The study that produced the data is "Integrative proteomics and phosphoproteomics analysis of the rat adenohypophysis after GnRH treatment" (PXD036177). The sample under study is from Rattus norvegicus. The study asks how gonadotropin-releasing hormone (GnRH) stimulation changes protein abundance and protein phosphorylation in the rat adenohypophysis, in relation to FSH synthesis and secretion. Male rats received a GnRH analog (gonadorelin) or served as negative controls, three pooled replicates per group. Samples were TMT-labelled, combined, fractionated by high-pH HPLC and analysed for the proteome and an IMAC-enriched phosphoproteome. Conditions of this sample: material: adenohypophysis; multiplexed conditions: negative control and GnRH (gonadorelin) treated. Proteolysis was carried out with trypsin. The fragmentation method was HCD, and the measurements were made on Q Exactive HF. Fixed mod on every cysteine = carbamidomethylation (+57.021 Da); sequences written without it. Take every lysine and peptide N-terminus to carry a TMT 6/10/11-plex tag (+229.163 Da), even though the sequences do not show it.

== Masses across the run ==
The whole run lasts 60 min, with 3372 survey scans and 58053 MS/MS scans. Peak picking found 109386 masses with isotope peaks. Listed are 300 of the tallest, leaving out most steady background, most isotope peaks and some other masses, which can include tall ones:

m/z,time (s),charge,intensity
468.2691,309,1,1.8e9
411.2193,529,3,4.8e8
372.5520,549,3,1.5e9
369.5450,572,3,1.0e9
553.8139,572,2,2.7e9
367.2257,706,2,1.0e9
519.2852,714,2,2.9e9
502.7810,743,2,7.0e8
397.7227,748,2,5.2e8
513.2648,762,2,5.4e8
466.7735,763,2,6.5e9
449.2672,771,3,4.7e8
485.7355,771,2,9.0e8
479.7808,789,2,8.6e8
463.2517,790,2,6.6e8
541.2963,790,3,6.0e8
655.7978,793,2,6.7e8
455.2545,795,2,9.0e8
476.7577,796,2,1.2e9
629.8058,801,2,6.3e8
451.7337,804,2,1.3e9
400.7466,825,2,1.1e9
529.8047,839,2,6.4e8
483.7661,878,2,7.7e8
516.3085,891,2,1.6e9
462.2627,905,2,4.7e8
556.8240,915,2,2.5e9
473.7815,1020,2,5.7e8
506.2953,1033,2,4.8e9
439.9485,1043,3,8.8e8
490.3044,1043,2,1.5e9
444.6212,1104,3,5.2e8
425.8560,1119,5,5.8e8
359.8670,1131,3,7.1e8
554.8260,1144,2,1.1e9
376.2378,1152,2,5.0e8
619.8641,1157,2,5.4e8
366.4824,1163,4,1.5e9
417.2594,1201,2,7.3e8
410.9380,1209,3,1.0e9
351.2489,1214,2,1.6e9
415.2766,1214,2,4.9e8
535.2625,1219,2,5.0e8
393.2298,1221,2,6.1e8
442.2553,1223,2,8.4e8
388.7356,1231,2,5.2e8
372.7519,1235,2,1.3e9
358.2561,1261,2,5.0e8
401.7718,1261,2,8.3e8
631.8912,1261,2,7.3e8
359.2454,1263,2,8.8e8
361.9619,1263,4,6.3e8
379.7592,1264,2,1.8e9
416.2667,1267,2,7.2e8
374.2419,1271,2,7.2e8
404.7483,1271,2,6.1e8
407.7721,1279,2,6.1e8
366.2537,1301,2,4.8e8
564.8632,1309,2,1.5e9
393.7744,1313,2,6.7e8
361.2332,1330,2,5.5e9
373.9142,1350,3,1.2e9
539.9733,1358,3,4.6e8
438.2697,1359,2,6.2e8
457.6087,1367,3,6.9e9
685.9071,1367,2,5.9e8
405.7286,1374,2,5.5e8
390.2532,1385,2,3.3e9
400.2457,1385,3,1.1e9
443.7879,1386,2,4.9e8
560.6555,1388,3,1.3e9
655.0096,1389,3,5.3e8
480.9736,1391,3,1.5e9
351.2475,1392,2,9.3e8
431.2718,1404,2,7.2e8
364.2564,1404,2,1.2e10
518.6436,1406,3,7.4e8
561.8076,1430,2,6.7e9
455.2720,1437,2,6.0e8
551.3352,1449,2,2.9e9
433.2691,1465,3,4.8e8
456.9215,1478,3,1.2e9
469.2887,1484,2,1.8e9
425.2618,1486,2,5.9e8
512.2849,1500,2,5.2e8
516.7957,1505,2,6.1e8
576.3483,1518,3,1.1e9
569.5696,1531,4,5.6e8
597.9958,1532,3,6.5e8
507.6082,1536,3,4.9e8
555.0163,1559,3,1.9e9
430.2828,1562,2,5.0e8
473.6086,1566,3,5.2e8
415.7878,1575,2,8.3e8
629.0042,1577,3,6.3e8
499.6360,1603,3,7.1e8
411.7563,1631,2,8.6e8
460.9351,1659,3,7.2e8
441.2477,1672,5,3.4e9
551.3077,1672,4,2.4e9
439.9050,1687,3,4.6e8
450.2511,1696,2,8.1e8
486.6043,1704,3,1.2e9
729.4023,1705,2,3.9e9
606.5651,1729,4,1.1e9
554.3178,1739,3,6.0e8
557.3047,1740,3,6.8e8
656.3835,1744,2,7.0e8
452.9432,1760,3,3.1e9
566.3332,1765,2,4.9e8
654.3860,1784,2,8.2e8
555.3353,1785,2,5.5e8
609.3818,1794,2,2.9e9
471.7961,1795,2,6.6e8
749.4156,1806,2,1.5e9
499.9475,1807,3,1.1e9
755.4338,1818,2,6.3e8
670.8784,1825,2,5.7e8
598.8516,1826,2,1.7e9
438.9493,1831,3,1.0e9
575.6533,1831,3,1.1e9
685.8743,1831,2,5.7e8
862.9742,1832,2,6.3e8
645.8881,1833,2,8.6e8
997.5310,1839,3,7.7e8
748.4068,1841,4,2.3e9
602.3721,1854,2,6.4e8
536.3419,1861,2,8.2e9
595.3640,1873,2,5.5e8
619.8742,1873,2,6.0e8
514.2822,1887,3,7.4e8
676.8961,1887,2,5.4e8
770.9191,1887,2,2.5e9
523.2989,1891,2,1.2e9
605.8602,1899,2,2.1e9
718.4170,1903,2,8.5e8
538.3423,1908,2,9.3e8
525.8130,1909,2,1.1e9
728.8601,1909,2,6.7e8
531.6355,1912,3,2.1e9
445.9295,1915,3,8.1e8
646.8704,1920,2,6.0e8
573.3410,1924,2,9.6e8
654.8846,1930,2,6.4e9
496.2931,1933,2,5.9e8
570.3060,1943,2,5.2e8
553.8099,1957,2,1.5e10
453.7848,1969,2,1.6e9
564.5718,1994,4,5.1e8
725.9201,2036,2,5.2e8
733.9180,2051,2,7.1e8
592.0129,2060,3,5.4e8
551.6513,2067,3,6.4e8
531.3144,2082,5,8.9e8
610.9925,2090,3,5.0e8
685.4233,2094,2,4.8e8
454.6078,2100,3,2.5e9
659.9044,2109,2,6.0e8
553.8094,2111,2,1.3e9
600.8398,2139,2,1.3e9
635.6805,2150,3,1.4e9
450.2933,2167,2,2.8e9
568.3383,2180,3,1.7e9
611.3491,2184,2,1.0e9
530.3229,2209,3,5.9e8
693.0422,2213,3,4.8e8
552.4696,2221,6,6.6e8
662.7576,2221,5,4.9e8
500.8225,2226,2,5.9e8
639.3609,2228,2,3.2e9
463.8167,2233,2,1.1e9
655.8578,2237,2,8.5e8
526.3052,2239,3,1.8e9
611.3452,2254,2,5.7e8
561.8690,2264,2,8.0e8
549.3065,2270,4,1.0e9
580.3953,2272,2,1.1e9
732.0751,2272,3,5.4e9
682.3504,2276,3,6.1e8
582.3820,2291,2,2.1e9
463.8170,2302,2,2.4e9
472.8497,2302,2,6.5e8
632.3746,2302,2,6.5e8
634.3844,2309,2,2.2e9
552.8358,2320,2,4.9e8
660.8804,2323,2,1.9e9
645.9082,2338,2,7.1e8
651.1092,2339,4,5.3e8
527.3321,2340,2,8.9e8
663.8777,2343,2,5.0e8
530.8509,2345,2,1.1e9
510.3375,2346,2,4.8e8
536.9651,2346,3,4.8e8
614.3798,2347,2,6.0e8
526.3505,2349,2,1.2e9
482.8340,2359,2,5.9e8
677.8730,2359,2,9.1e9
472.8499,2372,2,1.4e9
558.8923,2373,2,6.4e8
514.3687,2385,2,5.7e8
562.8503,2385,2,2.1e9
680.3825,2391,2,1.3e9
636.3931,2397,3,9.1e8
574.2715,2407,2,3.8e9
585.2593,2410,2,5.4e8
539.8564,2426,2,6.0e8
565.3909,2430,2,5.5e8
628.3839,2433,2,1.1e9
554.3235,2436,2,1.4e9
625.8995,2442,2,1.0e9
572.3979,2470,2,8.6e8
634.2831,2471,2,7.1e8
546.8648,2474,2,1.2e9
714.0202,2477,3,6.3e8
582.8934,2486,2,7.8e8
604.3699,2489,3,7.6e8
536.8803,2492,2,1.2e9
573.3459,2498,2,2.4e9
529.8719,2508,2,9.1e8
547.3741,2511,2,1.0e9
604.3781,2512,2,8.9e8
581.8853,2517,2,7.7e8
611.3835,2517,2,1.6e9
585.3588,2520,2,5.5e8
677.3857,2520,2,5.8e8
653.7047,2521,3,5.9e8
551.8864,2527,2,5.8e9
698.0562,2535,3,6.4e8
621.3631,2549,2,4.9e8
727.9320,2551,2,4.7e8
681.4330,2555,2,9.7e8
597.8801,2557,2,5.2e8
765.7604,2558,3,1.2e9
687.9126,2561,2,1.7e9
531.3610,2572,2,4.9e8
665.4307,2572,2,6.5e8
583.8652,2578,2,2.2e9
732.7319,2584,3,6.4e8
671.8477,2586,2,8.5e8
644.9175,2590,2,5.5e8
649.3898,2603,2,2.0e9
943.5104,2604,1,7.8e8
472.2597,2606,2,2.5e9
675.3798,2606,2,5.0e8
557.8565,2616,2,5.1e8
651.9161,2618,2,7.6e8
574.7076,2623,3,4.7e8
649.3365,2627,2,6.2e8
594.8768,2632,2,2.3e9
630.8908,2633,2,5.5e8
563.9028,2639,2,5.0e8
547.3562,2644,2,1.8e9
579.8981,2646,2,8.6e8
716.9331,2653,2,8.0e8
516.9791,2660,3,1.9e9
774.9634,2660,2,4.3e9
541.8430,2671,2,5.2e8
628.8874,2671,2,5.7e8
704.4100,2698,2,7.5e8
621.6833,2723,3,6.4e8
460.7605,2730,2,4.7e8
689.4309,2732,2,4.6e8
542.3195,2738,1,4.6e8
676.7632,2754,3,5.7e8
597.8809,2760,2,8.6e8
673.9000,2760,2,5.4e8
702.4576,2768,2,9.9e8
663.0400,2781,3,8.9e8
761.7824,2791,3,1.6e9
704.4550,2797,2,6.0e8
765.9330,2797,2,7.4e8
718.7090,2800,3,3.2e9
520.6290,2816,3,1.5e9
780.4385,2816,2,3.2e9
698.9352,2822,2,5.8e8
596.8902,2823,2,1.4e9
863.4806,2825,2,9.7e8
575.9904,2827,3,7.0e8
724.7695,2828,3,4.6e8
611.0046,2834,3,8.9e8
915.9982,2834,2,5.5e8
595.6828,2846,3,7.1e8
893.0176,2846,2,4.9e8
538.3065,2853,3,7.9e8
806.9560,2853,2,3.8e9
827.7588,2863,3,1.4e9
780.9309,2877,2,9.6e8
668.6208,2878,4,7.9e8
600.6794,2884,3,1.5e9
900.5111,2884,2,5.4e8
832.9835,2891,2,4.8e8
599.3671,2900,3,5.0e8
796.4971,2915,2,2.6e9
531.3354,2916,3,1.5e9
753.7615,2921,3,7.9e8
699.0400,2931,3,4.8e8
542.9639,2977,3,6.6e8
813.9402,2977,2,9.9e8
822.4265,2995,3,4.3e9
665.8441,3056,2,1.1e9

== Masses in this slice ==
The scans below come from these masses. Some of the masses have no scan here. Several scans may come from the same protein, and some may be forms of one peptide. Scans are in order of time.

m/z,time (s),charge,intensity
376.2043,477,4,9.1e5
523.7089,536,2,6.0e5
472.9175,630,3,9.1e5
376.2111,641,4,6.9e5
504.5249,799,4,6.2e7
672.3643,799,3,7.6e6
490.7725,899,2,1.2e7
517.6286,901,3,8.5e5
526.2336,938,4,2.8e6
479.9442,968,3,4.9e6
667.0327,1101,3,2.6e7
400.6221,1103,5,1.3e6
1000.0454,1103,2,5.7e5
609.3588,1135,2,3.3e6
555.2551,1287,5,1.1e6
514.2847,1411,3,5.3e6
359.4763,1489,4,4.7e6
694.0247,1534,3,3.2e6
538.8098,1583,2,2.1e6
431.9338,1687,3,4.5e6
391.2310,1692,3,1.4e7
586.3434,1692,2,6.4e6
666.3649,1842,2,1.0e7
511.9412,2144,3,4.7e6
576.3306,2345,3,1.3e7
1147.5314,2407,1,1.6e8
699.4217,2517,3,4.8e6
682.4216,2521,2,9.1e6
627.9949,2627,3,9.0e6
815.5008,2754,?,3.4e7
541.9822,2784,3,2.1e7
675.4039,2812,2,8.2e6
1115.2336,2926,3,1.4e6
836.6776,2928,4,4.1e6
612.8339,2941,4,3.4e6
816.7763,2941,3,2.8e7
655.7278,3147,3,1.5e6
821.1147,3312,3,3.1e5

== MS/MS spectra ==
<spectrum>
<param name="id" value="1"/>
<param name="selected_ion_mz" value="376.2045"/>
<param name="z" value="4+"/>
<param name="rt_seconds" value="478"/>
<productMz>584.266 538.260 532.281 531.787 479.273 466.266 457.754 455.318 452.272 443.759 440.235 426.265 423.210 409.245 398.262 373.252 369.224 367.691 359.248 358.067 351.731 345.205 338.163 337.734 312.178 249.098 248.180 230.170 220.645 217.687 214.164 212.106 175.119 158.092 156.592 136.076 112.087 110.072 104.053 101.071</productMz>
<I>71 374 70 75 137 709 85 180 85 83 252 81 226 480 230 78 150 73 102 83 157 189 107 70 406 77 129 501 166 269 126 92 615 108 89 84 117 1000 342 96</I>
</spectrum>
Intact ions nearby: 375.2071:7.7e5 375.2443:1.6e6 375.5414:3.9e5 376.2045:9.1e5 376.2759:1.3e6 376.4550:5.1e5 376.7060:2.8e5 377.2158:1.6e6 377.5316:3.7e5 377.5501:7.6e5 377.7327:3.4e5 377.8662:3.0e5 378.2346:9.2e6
Peptide: DKN(+0.98)NMQHR - likely, 75% / DKNN(+0.98)MQHR - long shot, 20%
Positional isomers that this scan does not fully resolve.
Explained peaks for the leading candidate: imm H = 110.072, b4^2+ = 466.266, y1 = 175.119, whole tag = 230.170, b3^2+ = 409.245, y2 = 312.178, imm M = 104.053, y3 = 440.235, y3-17 = 423.210, b2^2+ = 351.731, imm R-17 = 112.087, y1-17 = 158.092, imm Q = 101.071, y3-17^2+ = 212.106, y2^2+ = 156.592, b4-17^2+ = 457.754, b5^2+ = 531.787

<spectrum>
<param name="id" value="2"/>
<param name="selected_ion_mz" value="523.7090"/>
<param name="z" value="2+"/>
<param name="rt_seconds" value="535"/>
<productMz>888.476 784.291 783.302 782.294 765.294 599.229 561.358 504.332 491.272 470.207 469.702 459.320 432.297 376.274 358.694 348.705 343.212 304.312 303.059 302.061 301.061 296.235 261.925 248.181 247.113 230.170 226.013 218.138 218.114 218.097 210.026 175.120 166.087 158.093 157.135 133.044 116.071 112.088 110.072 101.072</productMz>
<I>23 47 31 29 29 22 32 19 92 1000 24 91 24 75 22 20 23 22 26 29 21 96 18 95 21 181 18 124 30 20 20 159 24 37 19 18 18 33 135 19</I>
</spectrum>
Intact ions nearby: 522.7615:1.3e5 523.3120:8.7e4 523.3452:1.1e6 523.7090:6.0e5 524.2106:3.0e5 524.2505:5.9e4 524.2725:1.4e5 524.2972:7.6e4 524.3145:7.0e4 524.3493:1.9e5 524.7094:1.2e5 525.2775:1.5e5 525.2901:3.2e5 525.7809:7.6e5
Peptide: not identified

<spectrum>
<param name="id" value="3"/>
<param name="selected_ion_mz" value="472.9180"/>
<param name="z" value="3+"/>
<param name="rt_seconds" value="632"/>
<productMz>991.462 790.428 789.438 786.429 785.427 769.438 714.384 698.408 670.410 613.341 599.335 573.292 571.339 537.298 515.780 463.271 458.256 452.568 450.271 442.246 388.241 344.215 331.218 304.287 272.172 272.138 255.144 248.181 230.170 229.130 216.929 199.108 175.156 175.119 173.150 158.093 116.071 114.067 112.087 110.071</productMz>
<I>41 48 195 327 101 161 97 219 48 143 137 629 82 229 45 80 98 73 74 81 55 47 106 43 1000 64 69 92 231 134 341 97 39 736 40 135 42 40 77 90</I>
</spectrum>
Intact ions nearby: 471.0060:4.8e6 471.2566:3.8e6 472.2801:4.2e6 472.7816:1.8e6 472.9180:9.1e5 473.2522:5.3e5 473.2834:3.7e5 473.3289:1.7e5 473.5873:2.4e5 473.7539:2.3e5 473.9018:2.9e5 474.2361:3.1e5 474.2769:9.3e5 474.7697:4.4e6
Peptide: NNLTSDRDPR - likely, 80%
Explained peaks: y2 = 272.172, y1 = 175.119, b8^2+ = 573.292, whole tag = 230.170, y1-17 = 158.093, b2 = 458.256, b3 = 571.339, imm R-17 = 112.087, y2-17 = 255.144, internal DR = 272.138, b1 = 344.215, b7^2+ = 515.780

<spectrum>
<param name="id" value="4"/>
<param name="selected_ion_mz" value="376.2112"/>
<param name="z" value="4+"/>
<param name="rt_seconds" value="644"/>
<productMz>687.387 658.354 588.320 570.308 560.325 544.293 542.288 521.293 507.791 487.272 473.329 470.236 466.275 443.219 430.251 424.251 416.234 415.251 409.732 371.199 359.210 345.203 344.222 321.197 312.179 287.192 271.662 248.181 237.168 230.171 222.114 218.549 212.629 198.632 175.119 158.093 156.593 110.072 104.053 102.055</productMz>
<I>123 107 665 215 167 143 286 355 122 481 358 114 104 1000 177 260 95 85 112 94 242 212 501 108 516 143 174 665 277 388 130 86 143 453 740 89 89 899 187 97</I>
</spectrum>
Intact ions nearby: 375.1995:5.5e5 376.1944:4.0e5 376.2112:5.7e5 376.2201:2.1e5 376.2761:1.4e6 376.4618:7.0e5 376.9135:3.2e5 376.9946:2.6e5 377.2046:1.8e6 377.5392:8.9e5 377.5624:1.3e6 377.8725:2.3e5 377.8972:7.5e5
Peptide: no peptide assigned
Seems to contain ions of: EAGTVMHR (3+), giving y1 = 175.119, y2 = 312.179, b2 = 430.251, y3 = 443.219, b3 = 487.272, y4 = 542.288, b4 = 588.320, b5 = 687.387

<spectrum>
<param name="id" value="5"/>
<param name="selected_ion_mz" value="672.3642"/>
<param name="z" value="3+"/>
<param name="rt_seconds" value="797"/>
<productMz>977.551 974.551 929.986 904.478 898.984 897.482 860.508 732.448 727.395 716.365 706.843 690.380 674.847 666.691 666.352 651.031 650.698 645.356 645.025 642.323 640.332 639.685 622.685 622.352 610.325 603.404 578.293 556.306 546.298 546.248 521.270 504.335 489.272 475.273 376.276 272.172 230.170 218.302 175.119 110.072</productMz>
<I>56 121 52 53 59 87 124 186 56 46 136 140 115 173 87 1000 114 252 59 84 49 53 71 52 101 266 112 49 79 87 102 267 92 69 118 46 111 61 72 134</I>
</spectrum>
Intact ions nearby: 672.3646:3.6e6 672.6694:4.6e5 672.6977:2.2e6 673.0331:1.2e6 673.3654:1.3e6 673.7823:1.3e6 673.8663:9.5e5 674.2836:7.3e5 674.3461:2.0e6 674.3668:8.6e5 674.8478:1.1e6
Peptide: RM(+15.99)EELHNQEVQK - near certain, 99%
Explained peaks: precursor-64^3+ = 651.031, y2 = 504.335, y3 = 603.404, y4 = 732.448, precursor-17^3+ = 666.691, b9^2+ = 706.843, imm H = 110.072, y5 = 860.508, y6 = 974.551, y1 = 376.276, b7^2+ = 578.293, whole tag = 230.170, b6^2+ = 521.270, b8^2+ = 642.323, b4-64 = 727.395, b5 = 904.478, y7^2+ = 556.306

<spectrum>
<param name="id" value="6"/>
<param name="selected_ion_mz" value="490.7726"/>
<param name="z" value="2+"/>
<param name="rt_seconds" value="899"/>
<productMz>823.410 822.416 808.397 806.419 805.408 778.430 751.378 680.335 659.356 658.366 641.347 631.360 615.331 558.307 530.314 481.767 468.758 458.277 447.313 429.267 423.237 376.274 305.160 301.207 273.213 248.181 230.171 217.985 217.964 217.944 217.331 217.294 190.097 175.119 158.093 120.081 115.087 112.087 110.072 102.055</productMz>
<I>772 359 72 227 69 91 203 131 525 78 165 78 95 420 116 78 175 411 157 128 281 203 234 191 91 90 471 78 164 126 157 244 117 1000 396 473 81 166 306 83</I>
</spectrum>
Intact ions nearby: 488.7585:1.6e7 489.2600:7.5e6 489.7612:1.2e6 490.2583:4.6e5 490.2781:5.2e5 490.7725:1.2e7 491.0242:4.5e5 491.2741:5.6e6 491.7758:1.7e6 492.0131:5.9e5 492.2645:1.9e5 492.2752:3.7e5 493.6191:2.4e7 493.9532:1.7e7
Peptide: unidentified

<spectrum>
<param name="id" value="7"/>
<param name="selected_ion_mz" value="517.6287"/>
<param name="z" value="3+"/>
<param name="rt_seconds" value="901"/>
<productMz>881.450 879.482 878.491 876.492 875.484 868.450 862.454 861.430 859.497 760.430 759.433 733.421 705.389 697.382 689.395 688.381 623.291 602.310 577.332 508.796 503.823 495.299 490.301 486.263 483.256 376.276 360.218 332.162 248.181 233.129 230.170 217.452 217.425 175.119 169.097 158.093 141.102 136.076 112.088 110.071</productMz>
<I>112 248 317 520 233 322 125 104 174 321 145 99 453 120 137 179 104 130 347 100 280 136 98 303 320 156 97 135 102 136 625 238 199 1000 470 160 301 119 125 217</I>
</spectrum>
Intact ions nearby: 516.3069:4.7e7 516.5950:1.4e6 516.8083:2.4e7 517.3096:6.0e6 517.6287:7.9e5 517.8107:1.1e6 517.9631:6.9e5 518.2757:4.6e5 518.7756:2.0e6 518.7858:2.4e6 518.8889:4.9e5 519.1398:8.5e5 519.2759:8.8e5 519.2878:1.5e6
Peptide: no reliable match

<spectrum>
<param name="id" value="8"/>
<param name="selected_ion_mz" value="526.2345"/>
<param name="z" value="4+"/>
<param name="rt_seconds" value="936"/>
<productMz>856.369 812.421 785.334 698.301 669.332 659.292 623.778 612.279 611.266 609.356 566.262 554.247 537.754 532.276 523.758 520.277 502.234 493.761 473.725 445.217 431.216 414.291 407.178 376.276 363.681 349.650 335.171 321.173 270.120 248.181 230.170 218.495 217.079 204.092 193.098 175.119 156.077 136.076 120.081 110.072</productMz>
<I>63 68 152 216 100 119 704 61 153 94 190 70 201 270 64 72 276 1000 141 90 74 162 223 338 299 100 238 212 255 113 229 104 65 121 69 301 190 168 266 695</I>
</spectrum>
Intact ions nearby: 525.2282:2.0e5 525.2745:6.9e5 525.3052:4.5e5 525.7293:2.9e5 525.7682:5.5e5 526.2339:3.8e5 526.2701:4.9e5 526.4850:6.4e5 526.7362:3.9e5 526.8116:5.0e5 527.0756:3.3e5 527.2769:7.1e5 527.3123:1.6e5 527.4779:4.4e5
Peptide: GMGGHGYGGAGDASSGFHGGH - near certain, 99%
Explained peaks: b12^2+ = 623.778, imm H = 110.072, b6^2+ = 363.681, b9^2+ = 502.234, b4 = 532.276, imm F = 120.081, y3 = 270.120, b5^2+ = 335.171, whole tag = 230.170, y4 = 407.178, y7 = 698.301, b10^2+ = 537.754, b11^2+ = 566.262, y1 = 156.077, imm Y = 136.076, y6 = 611.266, y8 = 785.334, b8^2+ = 473.725, y4^2+ = 204.092, b13^2+ = 659.292, y7^2+ = 349.650, b5 = 669.332, b7^2+ = 445.217, y5 = 554.247, y9 = 856.369

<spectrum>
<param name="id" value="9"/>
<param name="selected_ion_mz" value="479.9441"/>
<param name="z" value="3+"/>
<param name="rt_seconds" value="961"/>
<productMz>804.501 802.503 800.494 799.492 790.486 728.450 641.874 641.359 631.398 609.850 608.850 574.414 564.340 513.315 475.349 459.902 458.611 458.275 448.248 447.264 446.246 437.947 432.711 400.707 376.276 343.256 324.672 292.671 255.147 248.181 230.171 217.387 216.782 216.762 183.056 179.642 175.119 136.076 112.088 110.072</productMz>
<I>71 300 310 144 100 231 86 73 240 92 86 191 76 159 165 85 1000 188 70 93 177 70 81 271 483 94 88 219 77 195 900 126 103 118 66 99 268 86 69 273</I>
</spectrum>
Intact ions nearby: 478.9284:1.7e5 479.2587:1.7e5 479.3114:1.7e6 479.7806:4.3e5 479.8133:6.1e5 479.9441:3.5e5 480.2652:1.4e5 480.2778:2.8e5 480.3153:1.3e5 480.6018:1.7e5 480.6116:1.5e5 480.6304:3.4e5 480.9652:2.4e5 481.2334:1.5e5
Peptide: RM(+15.99)DTDVVK - very likely, 90%
Explained peaks: precursor-64^3+ = 458.611, whole tag = 230.171, y1 = 376.276, y3 = 574.414, y2 = 475.349, y5 = 790.486, b3^2+ = 324.672, b5^2+ = 432.711, imm R-17 = 112.088

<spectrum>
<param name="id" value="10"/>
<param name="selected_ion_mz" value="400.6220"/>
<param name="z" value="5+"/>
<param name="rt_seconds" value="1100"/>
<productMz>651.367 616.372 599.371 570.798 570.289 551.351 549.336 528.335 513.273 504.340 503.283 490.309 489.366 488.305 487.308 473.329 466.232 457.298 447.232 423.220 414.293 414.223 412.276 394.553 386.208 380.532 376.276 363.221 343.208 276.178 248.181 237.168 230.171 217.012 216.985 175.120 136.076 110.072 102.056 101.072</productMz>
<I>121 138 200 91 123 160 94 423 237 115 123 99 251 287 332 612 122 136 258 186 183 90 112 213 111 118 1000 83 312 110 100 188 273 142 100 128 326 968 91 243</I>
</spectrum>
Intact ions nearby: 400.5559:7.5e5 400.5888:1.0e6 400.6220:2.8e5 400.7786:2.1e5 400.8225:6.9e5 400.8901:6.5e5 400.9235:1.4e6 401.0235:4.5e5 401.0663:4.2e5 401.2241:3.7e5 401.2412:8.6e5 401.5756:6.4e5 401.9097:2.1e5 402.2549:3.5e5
Relative to scan 5, the neutral mass is about 16.00 Da lighter. Shared peaks include scan 5's y1 and y2. Shifted by that mass, divided by the ion's charge: that scan's b6^2+ to 513.273, b7^2+ to 570.289.
Peptide: RMEELHNQEVQK - near certain, 99%
Explained peaks: y1 = 376.276, imm H = 110.072, y2-17 = 487.308, whole tag = 230.171, imm Q = 101.072, b6^2+ = 513.273, b8^3+ = 423.220, b7^2+ = 570.289, b9^3+ = 466.232, b7^3+ = 380.532, y2 = 504.340, imm E = 102.056

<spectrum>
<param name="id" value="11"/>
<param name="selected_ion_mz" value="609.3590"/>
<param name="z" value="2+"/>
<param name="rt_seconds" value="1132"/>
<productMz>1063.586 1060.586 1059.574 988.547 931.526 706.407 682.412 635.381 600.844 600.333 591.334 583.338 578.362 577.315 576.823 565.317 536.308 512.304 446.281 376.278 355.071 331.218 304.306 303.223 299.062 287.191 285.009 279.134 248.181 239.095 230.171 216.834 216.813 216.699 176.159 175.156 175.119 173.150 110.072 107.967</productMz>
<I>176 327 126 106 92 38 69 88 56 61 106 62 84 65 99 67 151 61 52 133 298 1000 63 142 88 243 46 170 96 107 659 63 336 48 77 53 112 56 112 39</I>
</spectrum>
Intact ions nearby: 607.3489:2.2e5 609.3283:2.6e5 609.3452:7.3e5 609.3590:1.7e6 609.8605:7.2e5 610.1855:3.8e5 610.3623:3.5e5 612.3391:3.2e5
Peptide: GPQAVCK - near certain, 99%
Explained peaks: whole tag = 230.171, b1 = 287.191, y2 = 536.308, y1 = 376.278, y6 = 931.526, y3 = 635.381, b5 = 682.412, b4 = 583.338, b3 = 512.304, precursor-17^2+ = 600.844, y4 = 706.407

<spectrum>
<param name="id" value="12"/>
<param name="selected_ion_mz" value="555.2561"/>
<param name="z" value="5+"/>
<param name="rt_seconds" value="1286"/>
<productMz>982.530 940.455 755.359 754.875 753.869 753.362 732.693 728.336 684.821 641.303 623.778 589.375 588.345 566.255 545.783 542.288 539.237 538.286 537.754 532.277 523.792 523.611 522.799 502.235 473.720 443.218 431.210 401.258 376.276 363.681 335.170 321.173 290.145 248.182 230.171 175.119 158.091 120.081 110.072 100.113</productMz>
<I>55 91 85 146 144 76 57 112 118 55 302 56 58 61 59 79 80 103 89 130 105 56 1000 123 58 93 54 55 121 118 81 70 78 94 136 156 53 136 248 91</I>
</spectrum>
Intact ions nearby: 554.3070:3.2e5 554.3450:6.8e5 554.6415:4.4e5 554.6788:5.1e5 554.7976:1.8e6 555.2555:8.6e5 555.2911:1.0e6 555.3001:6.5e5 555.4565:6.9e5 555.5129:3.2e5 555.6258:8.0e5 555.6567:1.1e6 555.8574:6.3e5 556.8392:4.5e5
Compared with scan 8, this peptide measures about 670.34 Da heavier. Recurring here: that scan's b4, b5^2+, b6^2+, b8^2+, b9^2+, b10^2+ and b12^2+. Moved by the same mass, divided by the ion's charge: scan 8's y3 to 940.455 (y8 here), y7^2+ to 684.821 (y12^2+ here).
Peptide: GMGGHGYGGAGDASSGFHGGHFVHMR - near certain, 99%
Explained peaks: b12^2+ = 623.778, imm H = 110.072, y1 = 175.119, whole tag = 230.171, imm F = 120.081, b4 = 532.277, b9^2+ = 502.235, y12^2+ = 684.821, b6^2+ = 363.681, y13^2+ = 728.336, y3 = 443.218, y8 = 940.455, b10^2+ = 537.754, b5^2+ = 335.170, y4 = 542.288, b8^2+ = 473.720, y11^2+ = 641.303, y1-17 = 158.091

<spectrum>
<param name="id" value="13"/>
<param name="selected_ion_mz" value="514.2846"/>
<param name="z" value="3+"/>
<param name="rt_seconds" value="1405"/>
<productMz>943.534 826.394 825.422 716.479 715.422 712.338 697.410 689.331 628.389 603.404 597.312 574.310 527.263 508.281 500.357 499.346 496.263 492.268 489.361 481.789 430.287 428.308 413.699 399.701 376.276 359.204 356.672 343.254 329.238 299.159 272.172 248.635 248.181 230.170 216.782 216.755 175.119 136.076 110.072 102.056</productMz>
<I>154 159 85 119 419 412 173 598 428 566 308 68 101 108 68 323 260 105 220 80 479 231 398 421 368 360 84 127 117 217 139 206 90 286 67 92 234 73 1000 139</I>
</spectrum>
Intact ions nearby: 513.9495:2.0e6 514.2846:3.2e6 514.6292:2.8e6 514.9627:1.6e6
Peptide: VVAESLDTHSPR at M+1 - near certain, 99%
Explained peaks: imm H = 110.072, b4 = 628.389, b5 = 715.422, y6 = 712.338, y3 = 359.204, b3 = 499.346, y5 = 597.312, whole tag = 230.170, y4 = 496.263, y1 = 175.119, b2 = 428.308, y5^2+ = 299.159, y4^2+ = 248.635, b5-18 = 697.410, b7 = 943.534, imm E = 102.056, y2 = 272.172, b1 = 329.238, y7 = 825.422, y6^2+ = 356.672

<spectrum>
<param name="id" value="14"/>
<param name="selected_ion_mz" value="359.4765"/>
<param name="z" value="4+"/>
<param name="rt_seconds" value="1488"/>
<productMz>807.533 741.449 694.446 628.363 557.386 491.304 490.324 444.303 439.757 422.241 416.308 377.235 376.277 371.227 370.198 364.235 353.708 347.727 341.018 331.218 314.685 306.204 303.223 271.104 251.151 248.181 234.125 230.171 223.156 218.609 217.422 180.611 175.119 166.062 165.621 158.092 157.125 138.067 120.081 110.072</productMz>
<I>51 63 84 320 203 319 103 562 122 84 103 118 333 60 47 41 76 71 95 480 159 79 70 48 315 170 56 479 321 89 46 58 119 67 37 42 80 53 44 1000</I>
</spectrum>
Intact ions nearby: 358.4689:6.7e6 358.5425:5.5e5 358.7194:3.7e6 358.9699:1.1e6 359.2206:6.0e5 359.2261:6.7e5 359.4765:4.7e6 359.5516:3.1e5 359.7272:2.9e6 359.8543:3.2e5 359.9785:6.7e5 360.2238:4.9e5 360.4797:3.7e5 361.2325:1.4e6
Peptide: TLLHIHDK - near certain, 99%
Explained peaks: imm H = 110.072, b2 = 444.303, b1 = 331.218, whole tag = 230.171, y1 = 376.277, internal LH-28 = 223.156, y3 = 628.363, y2 = 491.304, internal LH = 251.151, b3 = 557.386, y3^2+ = 314.685, y5^2+ = 439.757, a2 = 416.308, b4 = 694.446, b4^2+ = 347.727, a1 = 303.223, y4 = 741.449, y4^2+ = 371.227, b5 = 807.533, internal LLH = 364.235

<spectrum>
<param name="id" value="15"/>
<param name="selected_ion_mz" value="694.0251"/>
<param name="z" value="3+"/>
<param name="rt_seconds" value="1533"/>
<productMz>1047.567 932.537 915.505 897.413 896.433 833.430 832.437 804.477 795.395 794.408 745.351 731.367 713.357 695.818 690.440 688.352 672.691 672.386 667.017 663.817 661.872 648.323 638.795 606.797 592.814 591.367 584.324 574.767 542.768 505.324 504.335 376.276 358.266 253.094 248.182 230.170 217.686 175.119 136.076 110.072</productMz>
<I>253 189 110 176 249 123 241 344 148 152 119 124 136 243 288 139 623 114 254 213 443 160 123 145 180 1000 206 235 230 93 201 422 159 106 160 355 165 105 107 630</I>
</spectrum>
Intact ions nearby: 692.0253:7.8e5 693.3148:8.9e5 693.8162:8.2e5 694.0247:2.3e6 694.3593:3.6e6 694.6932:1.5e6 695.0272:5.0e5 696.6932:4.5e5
Peptide: M(+15.99)VGDFTHDQNVSQK - near certain, 99%
Explained peaks: y3 = 591.367, imm H = 110.072, precursor-64^3+ = 672.691, y1 = 376.276, whole tag = 230.170, y5 = 804.477, y4 = 690.440, y7 = 1047.567, b6 = 896.433, b10^2+ = 695.818, b6-64 = 832.437, b8^2+ = 574.767, b4-64 = 584.324, y2 = 504.335, y6 = 932.537, y8^2+ = 592.814, b4 = 648.323, y1-18 = 358.266, b5 = 795.395, precursor-17^3+ = 688.352, b9^2+ = 638.795, b11^2+ = 745.351, y6-17 = 915.505, internal HD = 253.094

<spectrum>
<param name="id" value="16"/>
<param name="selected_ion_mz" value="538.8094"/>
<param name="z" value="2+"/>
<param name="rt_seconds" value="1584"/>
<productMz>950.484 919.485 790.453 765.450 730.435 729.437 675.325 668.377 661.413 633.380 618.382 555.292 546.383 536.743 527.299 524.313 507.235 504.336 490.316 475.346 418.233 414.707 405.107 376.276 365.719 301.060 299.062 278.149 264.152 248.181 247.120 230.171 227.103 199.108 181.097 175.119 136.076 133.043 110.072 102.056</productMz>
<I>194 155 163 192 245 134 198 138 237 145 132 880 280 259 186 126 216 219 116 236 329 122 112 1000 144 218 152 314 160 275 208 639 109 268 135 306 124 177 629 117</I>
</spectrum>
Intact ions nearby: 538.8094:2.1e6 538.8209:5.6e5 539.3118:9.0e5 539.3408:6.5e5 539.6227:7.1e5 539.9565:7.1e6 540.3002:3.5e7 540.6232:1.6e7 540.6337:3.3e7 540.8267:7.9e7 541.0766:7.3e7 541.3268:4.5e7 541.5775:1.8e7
Peptide: INIANM(+15.99)R - long shot, 35%
Explained peaks: whole tag = 230.171, y1 = 175.119, y4 = 507.235

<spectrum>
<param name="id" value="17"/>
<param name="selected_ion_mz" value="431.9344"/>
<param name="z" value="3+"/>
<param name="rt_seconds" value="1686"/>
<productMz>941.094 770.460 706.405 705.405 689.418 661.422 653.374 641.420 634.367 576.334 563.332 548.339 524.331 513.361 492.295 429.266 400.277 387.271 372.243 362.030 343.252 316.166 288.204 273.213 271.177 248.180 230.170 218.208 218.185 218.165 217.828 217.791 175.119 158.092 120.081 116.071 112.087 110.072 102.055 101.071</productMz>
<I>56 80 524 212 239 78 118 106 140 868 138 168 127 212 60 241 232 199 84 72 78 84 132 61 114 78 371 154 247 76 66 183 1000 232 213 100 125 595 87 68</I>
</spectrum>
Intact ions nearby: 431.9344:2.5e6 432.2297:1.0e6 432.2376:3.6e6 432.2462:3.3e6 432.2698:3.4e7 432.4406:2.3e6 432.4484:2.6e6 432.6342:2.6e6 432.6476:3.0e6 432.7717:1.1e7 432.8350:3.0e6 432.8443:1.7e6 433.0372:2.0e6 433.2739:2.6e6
Peptide: LGLQEHVIR - near certain, 99%
Explained peaks: y1 = 175.119, imm H = 110.072, whole tag = 230.170, b2 = 400.277, y1-17 = 158.092, b3 = 513.361, y3 = 387.271, y2 = 288.204, y4 = 524.331, imm R-17 = 112.087, y5 = 653.374, y2-17 = 271.177, b4 = 641.420, imm E = 102.055, b5 = 770.460, b1 = 343.252, imm Q = 101.071

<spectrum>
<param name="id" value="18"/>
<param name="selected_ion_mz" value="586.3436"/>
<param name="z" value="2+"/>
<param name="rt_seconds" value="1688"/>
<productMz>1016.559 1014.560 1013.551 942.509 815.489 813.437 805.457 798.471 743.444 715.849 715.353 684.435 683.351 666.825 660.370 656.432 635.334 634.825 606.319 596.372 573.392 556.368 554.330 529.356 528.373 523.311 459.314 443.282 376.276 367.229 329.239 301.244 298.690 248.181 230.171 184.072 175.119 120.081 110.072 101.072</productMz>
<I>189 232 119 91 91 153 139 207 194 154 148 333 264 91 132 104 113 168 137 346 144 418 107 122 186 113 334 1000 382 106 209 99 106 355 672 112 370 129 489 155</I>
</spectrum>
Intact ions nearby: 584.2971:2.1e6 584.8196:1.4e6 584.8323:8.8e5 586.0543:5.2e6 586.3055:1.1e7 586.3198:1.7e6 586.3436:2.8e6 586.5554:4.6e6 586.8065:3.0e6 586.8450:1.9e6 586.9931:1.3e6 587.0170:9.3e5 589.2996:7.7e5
Peptide: HFEGLIAR - near certain, 99%
Explained peaks: whole tag = 230.171, imm H = 110.072, y1 = 175.119, b5 = 813.437, y7 = 805.457, imm F = 120.081, b1 = 367.229

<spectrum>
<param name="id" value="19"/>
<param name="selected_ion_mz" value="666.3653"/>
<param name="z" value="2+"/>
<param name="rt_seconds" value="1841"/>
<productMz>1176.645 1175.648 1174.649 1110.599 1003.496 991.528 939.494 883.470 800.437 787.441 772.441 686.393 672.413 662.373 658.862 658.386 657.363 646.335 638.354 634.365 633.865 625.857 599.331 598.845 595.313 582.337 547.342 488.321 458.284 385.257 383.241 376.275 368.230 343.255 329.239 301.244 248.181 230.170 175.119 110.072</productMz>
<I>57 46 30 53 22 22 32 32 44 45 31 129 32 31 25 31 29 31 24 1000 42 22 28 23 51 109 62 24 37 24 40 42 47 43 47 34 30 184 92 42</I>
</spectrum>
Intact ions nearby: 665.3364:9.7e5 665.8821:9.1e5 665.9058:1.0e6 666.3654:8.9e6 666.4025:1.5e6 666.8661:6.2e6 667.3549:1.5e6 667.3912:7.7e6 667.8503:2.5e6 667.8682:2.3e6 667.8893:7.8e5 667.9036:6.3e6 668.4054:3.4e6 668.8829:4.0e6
Peptide: VELDNM(+15.99)PLR - near certain, 99%
Explained peaks: precursor-64^2+ = 634.365, whole tag = 230.170, b4 = 686.393, y5-64 = 582.337, y1 = 175.119, b1 = 329.239, y3-17 = 368.230, b5 = 800.437, b2 = 458.284, a1 = 301.244, y8-64 = 939.494, b6-64 = 883.470, a5 = 772.441, y5 = 646.335, precursor-18^2+ = 657.363, y3 = 385.257, y8 = 1003.496

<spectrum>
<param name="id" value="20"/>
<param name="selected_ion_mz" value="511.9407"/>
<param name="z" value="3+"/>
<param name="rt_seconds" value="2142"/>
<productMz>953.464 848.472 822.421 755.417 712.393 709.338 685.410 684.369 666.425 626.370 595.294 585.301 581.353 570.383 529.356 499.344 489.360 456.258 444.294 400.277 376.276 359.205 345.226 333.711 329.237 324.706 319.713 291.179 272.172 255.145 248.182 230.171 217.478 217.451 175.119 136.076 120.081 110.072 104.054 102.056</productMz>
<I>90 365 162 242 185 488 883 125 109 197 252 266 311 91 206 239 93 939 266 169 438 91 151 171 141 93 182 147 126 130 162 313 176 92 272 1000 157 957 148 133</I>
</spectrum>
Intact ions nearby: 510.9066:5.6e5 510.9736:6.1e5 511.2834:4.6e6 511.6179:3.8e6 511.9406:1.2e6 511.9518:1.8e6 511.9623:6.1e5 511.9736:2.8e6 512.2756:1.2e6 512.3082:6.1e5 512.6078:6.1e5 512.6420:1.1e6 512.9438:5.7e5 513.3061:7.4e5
Peptide: SYDNIMHVGLR - near certain, 99%
Explained peaks: imm Y = 136.076, imm H = 110.072, b4 = 709.338, whole tag = 230.171, y5 = 581.353, y1 = 175.119, y4 = 444.294, b3 = 595.294, y6 = 712.393, b5 = 822.421, y3 = 345.226, imm M = 104.054, y5^2+ = 291.179, b6 = 953.464
Further peaks fit a co-eluting peptide: VAVADYVEPSPR (3+), giving y2 = 272.172, y3 = 359.205, b2 = 400.277, y4 = 456.258, b3 = 499.344, b4 = 570.383, y5 = 585.301, y6 = 684.369, b5 = 685.410, b6 = 848.472

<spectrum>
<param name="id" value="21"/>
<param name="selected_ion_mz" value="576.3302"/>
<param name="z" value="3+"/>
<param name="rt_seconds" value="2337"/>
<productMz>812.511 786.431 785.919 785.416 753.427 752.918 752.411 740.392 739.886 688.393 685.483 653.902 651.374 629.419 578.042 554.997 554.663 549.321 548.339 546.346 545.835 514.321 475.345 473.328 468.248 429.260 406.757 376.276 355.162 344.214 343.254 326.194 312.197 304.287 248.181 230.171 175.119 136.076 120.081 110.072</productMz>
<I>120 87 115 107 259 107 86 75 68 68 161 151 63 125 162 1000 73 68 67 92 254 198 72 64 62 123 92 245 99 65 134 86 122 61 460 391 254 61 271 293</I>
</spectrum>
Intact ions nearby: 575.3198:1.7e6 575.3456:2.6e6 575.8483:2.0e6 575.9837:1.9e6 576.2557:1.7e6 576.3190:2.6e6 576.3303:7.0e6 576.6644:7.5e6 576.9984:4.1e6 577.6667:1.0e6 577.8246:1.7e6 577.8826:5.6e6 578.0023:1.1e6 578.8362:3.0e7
Peptide: NIFEKPFM(+15.99)AR - very likely, 90%
Explained peaks: precursor-64^3+ = 554.997, whole tag = 230.171, imm F = 120.081, y1 = 175.119, b5^2+ = 545.835, b1 = 344.214

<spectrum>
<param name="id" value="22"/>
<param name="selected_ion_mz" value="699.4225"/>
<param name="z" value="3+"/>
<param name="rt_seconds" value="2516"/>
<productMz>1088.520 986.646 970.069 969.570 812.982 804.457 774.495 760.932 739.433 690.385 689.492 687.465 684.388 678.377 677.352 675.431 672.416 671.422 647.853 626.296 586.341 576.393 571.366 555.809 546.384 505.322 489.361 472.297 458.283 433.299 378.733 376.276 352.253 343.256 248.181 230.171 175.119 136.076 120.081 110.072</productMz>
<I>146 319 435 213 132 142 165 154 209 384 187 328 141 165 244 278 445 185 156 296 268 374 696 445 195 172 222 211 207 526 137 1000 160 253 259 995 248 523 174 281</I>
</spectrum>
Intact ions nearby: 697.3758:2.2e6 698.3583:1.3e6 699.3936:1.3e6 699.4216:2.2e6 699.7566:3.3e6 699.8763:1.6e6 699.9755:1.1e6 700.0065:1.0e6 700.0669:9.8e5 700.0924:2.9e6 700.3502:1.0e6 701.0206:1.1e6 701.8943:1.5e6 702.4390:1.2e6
Peptide: LEQRPAGEPSLLSIK - near certain, 99%
Explained peaks: y1 = 376.276, whole tag = 230.171, b8^2+ = 555.809, y3 = 576.393, y7 = 986.646, b1 = 343.256, y2 = 489.361, b2 = 472.297, b4-17 = 739.433, b10^2+ = 647.853, b12^2+ = 760.932, b13^2+ = 804.457, b4^2+ = 378.733, y13^2+ = 812.982

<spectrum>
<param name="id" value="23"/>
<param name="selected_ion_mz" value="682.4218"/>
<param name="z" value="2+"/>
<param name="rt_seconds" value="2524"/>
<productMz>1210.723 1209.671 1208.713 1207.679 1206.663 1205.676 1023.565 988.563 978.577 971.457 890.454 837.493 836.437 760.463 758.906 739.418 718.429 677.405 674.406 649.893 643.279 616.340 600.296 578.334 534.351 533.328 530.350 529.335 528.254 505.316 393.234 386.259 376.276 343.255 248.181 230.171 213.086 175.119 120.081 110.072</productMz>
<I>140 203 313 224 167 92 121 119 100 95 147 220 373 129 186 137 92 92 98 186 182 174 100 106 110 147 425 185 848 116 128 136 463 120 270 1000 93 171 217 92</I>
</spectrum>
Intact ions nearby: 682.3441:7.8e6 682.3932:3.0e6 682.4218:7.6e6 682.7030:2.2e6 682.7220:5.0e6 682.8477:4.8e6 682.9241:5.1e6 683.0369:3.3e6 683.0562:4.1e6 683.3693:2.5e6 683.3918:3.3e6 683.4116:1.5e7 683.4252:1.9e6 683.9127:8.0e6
Peptide: GVFINVEK - near certain, 99%
Explained peaks: whole tag = 230.171, y1 = 376.276, imm F = 120.081, b3 = 533.328, b2 = 386.259, b5 = 760.463, b7 = 988.563, y2 = 505.316, y6 = 978.577, y4 = 718.429

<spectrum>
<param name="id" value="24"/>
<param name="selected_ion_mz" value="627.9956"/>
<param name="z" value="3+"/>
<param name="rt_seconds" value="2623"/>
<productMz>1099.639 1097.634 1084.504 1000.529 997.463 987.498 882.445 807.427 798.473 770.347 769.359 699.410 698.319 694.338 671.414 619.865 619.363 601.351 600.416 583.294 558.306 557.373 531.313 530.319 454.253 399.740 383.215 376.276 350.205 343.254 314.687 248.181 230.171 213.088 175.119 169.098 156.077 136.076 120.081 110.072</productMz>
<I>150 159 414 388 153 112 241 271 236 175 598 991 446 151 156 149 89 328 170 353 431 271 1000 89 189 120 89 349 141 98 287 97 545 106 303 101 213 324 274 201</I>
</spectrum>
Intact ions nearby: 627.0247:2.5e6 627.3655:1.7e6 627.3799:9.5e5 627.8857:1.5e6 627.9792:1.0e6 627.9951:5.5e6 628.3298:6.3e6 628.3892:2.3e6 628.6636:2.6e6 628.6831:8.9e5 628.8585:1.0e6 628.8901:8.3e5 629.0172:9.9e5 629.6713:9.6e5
Peptide: GPFPAVSDLADEAAHR - near certain, 99%
Explained peaks: b3 = 531.313, b5 = 699.410, y7 = 769.359, whole tag = 230.171, y6 = 698.319, y10 = 1084.504, b8 = 1000.529, y5 = 583.294, y1 = 175.119, imm F = 120.081, y8 = 882.445, b6 = 798.473, imm H = 110.072, y4 = 454.253, y9 = 997.463, internal PA = 169.098, y3 = 383.215

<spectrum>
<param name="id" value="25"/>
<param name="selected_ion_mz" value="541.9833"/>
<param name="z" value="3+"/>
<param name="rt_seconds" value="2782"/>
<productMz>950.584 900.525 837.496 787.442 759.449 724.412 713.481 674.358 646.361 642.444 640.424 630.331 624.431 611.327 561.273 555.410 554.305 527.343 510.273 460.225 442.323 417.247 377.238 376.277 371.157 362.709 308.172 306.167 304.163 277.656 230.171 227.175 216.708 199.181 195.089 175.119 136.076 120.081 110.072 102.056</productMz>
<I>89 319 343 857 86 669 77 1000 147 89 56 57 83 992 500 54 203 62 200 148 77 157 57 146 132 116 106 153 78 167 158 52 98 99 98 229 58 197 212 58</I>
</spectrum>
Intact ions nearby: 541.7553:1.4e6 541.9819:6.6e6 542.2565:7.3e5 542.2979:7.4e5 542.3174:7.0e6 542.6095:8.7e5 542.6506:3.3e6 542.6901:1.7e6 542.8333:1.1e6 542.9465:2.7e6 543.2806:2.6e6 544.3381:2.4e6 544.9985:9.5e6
Peptide: DDTLLLIGHLER - near certain, 99%
Explained peaks: b4 = 674.358, y5 = 611.327, b5 = 787.442, y6 = 724.412, b3 = 561.273, y7 = 837.496, b6 = 900.525, y1 = 175.119, imm H = 110.072, y4 = 554.305, y4^2+ = 277.656, whole tag = 230.171, y3 = 417.247, y5^2+ = 306.167, b2 = 460.225, a4 = 646.361, y6^2+ = 362.709, internal IGH = 308.172, internal LL-28 = 199.181, internal GH = 195.089, y8 = 950.584, a5 = 759.449, y2 = 304.163, imm E = 102.056, internal LL = 227.175

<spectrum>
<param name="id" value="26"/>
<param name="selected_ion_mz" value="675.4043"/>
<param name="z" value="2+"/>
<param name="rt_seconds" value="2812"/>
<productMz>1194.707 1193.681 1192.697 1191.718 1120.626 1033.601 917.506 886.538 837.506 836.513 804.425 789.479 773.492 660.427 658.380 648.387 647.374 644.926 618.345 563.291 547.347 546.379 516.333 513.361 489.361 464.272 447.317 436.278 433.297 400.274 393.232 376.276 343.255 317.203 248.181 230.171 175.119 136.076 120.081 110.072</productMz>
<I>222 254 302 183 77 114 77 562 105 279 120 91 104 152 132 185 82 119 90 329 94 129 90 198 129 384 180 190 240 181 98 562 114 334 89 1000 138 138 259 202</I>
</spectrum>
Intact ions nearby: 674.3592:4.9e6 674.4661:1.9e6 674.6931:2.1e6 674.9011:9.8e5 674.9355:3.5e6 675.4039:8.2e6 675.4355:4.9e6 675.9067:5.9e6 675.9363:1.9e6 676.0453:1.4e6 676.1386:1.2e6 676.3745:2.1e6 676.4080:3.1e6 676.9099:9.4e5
Peptide: SFPGWLGK - near certain, 99%
Explained peaks: whole tag = 230.171, y1 = 376.276, y6 = 886.538, b2 = 464.272, b1 = 317.203, imm F = 120.081, y2 = 433.297, a2 = 436.278, y3 = 546.379, b5 = 804.425, y7 = 1033.601, y5 = 789.479, b4 = 618.345, b6 = 917.506

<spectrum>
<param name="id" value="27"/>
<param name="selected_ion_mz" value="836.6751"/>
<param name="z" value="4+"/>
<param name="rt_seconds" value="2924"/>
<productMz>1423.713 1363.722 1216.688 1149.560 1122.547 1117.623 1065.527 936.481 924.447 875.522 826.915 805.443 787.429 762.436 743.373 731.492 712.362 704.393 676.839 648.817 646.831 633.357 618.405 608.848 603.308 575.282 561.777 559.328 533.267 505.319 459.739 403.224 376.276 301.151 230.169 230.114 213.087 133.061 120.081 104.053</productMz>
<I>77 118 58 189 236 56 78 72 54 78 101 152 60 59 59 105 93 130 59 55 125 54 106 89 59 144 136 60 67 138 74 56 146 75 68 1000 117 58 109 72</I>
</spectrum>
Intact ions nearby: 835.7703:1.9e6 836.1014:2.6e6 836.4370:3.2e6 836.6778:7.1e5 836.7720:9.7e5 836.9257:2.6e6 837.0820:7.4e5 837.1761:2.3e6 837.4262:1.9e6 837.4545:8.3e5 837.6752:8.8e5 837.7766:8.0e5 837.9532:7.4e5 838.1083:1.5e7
Peptide: FGQAATMEGIGAIGGTPPAFNRPAPGAEFAPN - very likely, 90%
Explained peaks: y2 = 230.114, b9 = 1122.547, b6 = 805.443, b5 = 704.393, y2-17 = 213.087, imm F = 120.081, y16^2+ = 826.915, b8 = 1065.527, y3 = 301.151, imm M = 104.053, b7 = 936.481, whole tag = 230.169, b6-18 = 787.429, y1 = 133.061, b4 = 633.357

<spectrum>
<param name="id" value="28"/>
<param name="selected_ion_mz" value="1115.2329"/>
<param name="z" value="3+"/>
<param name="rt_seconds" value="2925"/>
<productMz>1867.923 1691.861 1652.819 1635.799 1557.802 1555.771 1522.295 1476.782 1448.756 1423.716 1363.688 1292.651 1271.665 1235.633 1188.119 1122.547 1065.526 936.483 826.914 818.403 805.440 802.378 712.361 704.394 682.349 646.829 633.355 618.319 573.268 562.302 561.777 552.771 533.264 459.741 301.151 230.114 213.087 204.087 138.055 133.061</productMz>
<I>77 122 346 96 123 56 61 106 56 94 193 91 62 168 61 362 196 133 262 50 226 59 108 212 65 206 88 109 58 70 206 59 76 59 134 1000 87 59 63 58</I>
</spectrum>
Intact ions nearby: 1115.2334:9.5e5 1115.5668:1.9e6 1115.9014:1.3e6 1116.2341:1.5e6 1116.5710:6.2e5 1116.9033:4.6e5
Same neutral mass as scan 27, at another charge and at about the same time. Shared peaks include scan 27's b6, b7, b8, b9, y1, y2, y3 and y16^2+.
Peptide: FGQAATMEGIGAIGGTPPAFNRPAPGAEFAPN - near certain, 99%
Explained peaks: y2 = 230.114, b9 = 1122.547, y16 = 1652.819, y16^2+ = 826.914, b6 = 805.440, b5 = 704.394, b8 = 1065.526, b12 = 1363.688, b10 = 1235.633, y3 = 301.151, b7 = 936.483, b30^2+ = 1557.802, b16 = 1691.861, b13 = 1476.782, y16-17 = 1635.799, b11 = 1292.651, b4 = 633.355, y2-17 = 213.087, y19 = 1867.923, b24^2+ = 1271.665, y8 = 802.378, y1 = 133.061, internal PGAEFA = 573.268, y15 = 1555.771, b28^2+ = 1448.756, y16-17^2+ = 818.403

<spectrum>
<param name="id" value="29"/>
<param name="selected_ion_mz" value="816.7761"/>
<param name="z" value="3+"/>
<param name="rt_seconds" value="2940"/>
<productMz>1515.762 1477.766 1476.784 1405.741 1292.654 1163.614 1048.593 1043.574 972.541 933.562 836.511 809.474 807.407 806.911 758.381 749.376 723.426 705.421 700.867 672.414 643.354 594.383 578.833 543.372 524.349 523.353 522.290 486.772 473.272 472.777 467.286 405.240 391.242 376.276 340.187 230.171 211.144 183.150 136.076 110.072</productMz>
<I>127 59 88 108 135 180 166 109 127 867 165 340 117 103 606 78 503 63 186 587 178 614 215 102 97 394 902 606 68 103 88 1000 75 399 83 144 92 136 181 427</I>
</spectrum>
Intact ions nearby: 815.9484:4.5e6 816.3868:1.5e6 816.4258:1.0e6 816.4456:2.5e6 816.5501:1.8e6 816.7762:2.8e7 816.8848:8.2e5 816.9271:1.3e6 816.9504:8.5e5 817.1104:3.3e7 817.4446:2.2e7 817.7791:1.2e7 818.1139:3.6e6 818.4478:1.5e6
Peptide: TVLEHYALEDDPLEAFK - near certain, 99%
Explained peaks: b5^2+ = 405.240, b7^2+ = 522.290, y6 = 933.562, y3 = 594.383, b6^2+ = 486.772, b11^2+ = 758.381, b4 = 672.414, y4 = 723.426, imm H = 110.072, y1 = 376.276, b5 = 809.474, b8^2+ = 578.833, b10^2+ = 700.867, imm Y = 136.076, y8 = 1163.614, b9^2+ = 643.354, y7 = 1048.593, y5 = 836.511, whole tag = 230.171, internal PL-28 = 183.150, y9 = 1292.654, b11 = 1515.762, b6 = 972.541, b12^2+ 13C = 807.407, b7 = 1043.574, y10 = 1405.741, b12^2+ = 806.911, b3 = 543.372, internal PL = 211.144, y11 = 1476.784, y6^2+ = 467.286, internal PLE = 340.187, b11-18^2+ = 749.376, y4-18 = 705.421

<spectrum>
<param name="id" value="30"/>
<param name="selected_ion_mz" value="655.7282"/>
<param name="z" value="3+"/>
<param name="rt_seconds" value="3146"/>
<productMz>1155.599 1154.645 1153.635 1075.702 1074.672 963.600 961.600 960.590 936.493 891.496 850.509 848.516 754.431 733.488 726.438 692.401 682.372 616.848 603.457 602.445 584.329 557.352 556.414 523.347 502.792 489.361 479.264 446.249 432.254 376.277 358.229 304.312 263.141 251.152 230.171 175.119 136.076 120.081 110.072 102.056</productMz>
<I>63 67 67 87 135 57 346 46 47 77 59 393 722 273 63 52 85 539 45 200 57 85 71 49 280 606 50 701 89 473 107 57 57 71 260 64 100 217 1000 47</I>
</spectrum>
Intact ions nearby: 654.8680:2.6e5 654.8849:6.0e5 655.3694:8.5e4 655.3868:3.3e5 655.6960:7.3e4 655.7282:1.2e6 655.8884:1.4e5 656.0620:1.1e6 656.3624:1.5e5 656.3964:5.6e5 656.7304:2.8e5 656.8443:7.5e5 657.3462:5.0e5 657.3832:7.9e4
Peptide: QPEAVHLLDMILK - near certain, 99%
Explained peaks: imm H = 110.072, b5 = 754.431, b6^2+ = 446.249, y2 = 489.361, b9^2+ = 616.848, y1 = 376.277, y5 = 848.516, y6 = 961.600, b7^2+ = 502.792, y4 = 733.488, whole tag = 230.171, y3 = 602.445, y7 = 1074.672, b1 = 358.229, b10^2+ = 682.372, b6 = 891.496, internal HL = 251.152, a5 = 726.438, b3 = 584.329, internal HLLD = 479.264, imm E = 102.056

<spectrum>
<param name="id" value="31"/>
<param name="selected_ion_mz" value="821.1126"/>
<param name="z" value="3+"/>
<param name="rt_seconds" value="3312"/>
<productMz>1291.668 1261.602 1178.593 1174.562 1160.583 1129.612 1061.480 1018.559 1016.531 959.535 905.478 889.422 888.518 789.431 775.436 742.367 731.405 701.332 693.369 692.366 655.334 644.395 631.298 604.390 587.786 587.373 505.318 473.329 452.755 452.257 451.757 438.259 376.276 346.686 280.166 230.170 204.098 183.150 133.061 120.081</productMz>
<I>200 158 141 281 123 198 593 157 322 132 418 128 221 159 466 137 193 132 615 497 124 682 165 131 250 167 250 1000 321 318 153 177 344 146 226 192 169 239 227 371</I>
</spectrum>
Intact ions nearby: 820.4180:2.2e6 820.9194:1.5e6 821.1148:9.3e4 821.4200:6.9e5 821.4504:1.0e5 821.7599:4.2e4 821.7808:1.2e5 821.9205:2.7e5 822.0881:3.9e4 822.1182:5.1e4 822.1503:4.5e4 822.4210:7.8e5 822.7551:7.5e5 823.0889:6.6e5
Peptide: DCLLIDGLVSQLGDEVEK - very likely, 90%
Explained peaks: y6 = 905.478, y1 = 376.276, b7 = 1016.531, y2 = 505.318, b8 = 1129.612, whole tag = 230.170, y7 = 1018.559, y3 = 604.390

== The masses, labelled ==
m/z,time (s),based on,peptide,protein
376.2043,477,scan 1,DKN(+0.98)NMQHR (site uncertain),Hnrnph3
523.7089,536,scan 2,not assigned,-
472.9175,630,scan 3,NNLTSDRDPR (uncertain),"Ahctf1, if the peptide is right"
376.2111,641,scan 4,not assigned,-
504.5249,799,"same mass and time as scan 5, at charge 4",RM(+15.99)EELHNQEVQK,Nono
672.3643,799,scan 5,RM(+15.99)EELHNQEVQK,Nono
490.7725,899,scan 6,not assigned,-
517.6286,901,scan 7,not assigned,-
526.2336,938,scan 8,GMGGHGYGGAGDASSGFHGGH,Hnrnph3
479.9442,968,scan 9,RM(+15.99)DTDVVK,Ube2h
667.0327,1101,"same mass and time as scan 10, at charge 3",RMEELHNQEVQK,Nono
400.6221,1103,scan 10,RMEELHNQEVQK,Nono
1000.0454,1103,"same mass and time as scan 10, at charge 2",RMEELHNQEVQK,Nono
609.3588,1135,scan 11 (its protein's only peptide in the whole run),GPQAVCK,F12 (rests on one peptide)
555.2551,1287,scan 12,GMGGHGYGGAGDASSGFHGGHFVHMR,Hnrnph3
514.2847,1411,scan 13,VVAESLDTHSPR at M+1,Ahctf1
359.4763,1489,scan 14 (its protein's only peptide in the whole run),TLLHIHDK,Vps54 (rests on one peptide)
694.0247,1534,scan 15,M(+15.99)VGDFTHDQNVSQK,Nup205
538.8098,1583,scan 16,INIANM(+15.99)R (only a guess),-
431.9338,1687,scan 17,LGLQEHVIR,Map3k4
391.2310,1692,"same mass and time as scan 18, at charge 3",HFEGLIAR,Exoc1
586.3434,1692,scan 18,HFEGLIAR,Exoc1
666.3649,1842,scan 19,VELDNM(+15.99)PLR,Nono
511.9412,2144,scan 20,SYDNIMHVGLR,Map3k4
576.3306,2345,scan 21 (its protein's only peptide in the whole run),NIFEKPFM(+15.99)AR,Mfge8 (rests on one peptide)
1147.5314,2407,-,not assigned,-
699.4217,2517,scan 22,LEQRPAGEPSLLSIK,Map3k4
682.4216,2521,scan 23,GVFINVEK,Exoc1
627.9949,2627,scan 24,GPFPAVSDLADEAAHR,Ahctf1
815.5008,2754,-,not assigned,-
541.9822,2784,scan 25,DDTLLLIGHLER,Nup205
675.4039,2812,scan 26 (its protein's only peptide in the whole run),SFPGWLGK,Galc (rests on one peptide)
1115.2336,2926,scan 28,FGQAATMEGIGAIGGTPPAFNRPAPGAEFAPN,Nono
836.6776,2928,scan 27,FGQAATMEGIGAIGGTPPAFNRPAPGAEFAPN,Nono
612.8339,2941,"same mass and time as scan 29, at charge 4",TVLEHYALEDDPLEAFK,Timm50
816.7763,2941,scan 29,TVLEHYALEDDPLEAFK,Timm50
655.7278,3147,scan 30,QPEAVHLLDMILK,Nup205
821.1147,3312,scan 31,DCLLIDGLVSQLGDEVEK,Ahctf1

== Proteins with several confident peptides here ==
- Scans 1, 8 and 12: 3 peptides of Heterogeneous nuclear ribonucleoprotein H3 (Hnrnph3, D4ABK7). These scans cover residues 175-200 and 254-261 of its 346 residues.
- Scans 5, 10, 19, 27 and 28: 3 peptides of Non-POU domain-containing octamer-binding protein (Nono, Q5FVM4). These scans cover residues 132-140, 330-341 and 440-471 of its 476 residues.
- Scans 13, 24 and 31: 3 peptides of AT hook containing transcription factor 1 (Ahctf1, A0A0G2K160). These scans cover residues 793-810, 1368-1379 and 2107-2122 of its 2312 residues. Scan 3 may belong here too.
- Scans 15, 25 and 30: 3 peptides of Nucleoporin 205 (Nup205, A0A8I5ZJ67). These scans cover residues 73-85, 285-296 and 974-987 of its 2049 residues.
- Scans 17, 20 and 22: 3 peptides of Mitogen-activated protein kinase kinase kinase 4 (Map3k4, A0A8I5ZUS1). These scans cover residues 626-640, 1318-1328 and 1424-1432 of its 1619 residues.
- Scans 18 and 23: 2 peptides of Exocyst complex component 1 (Exoc1, A0A8I5ZLJ5). These scans cover residues 733-740 and 885-892 of its 919 residues.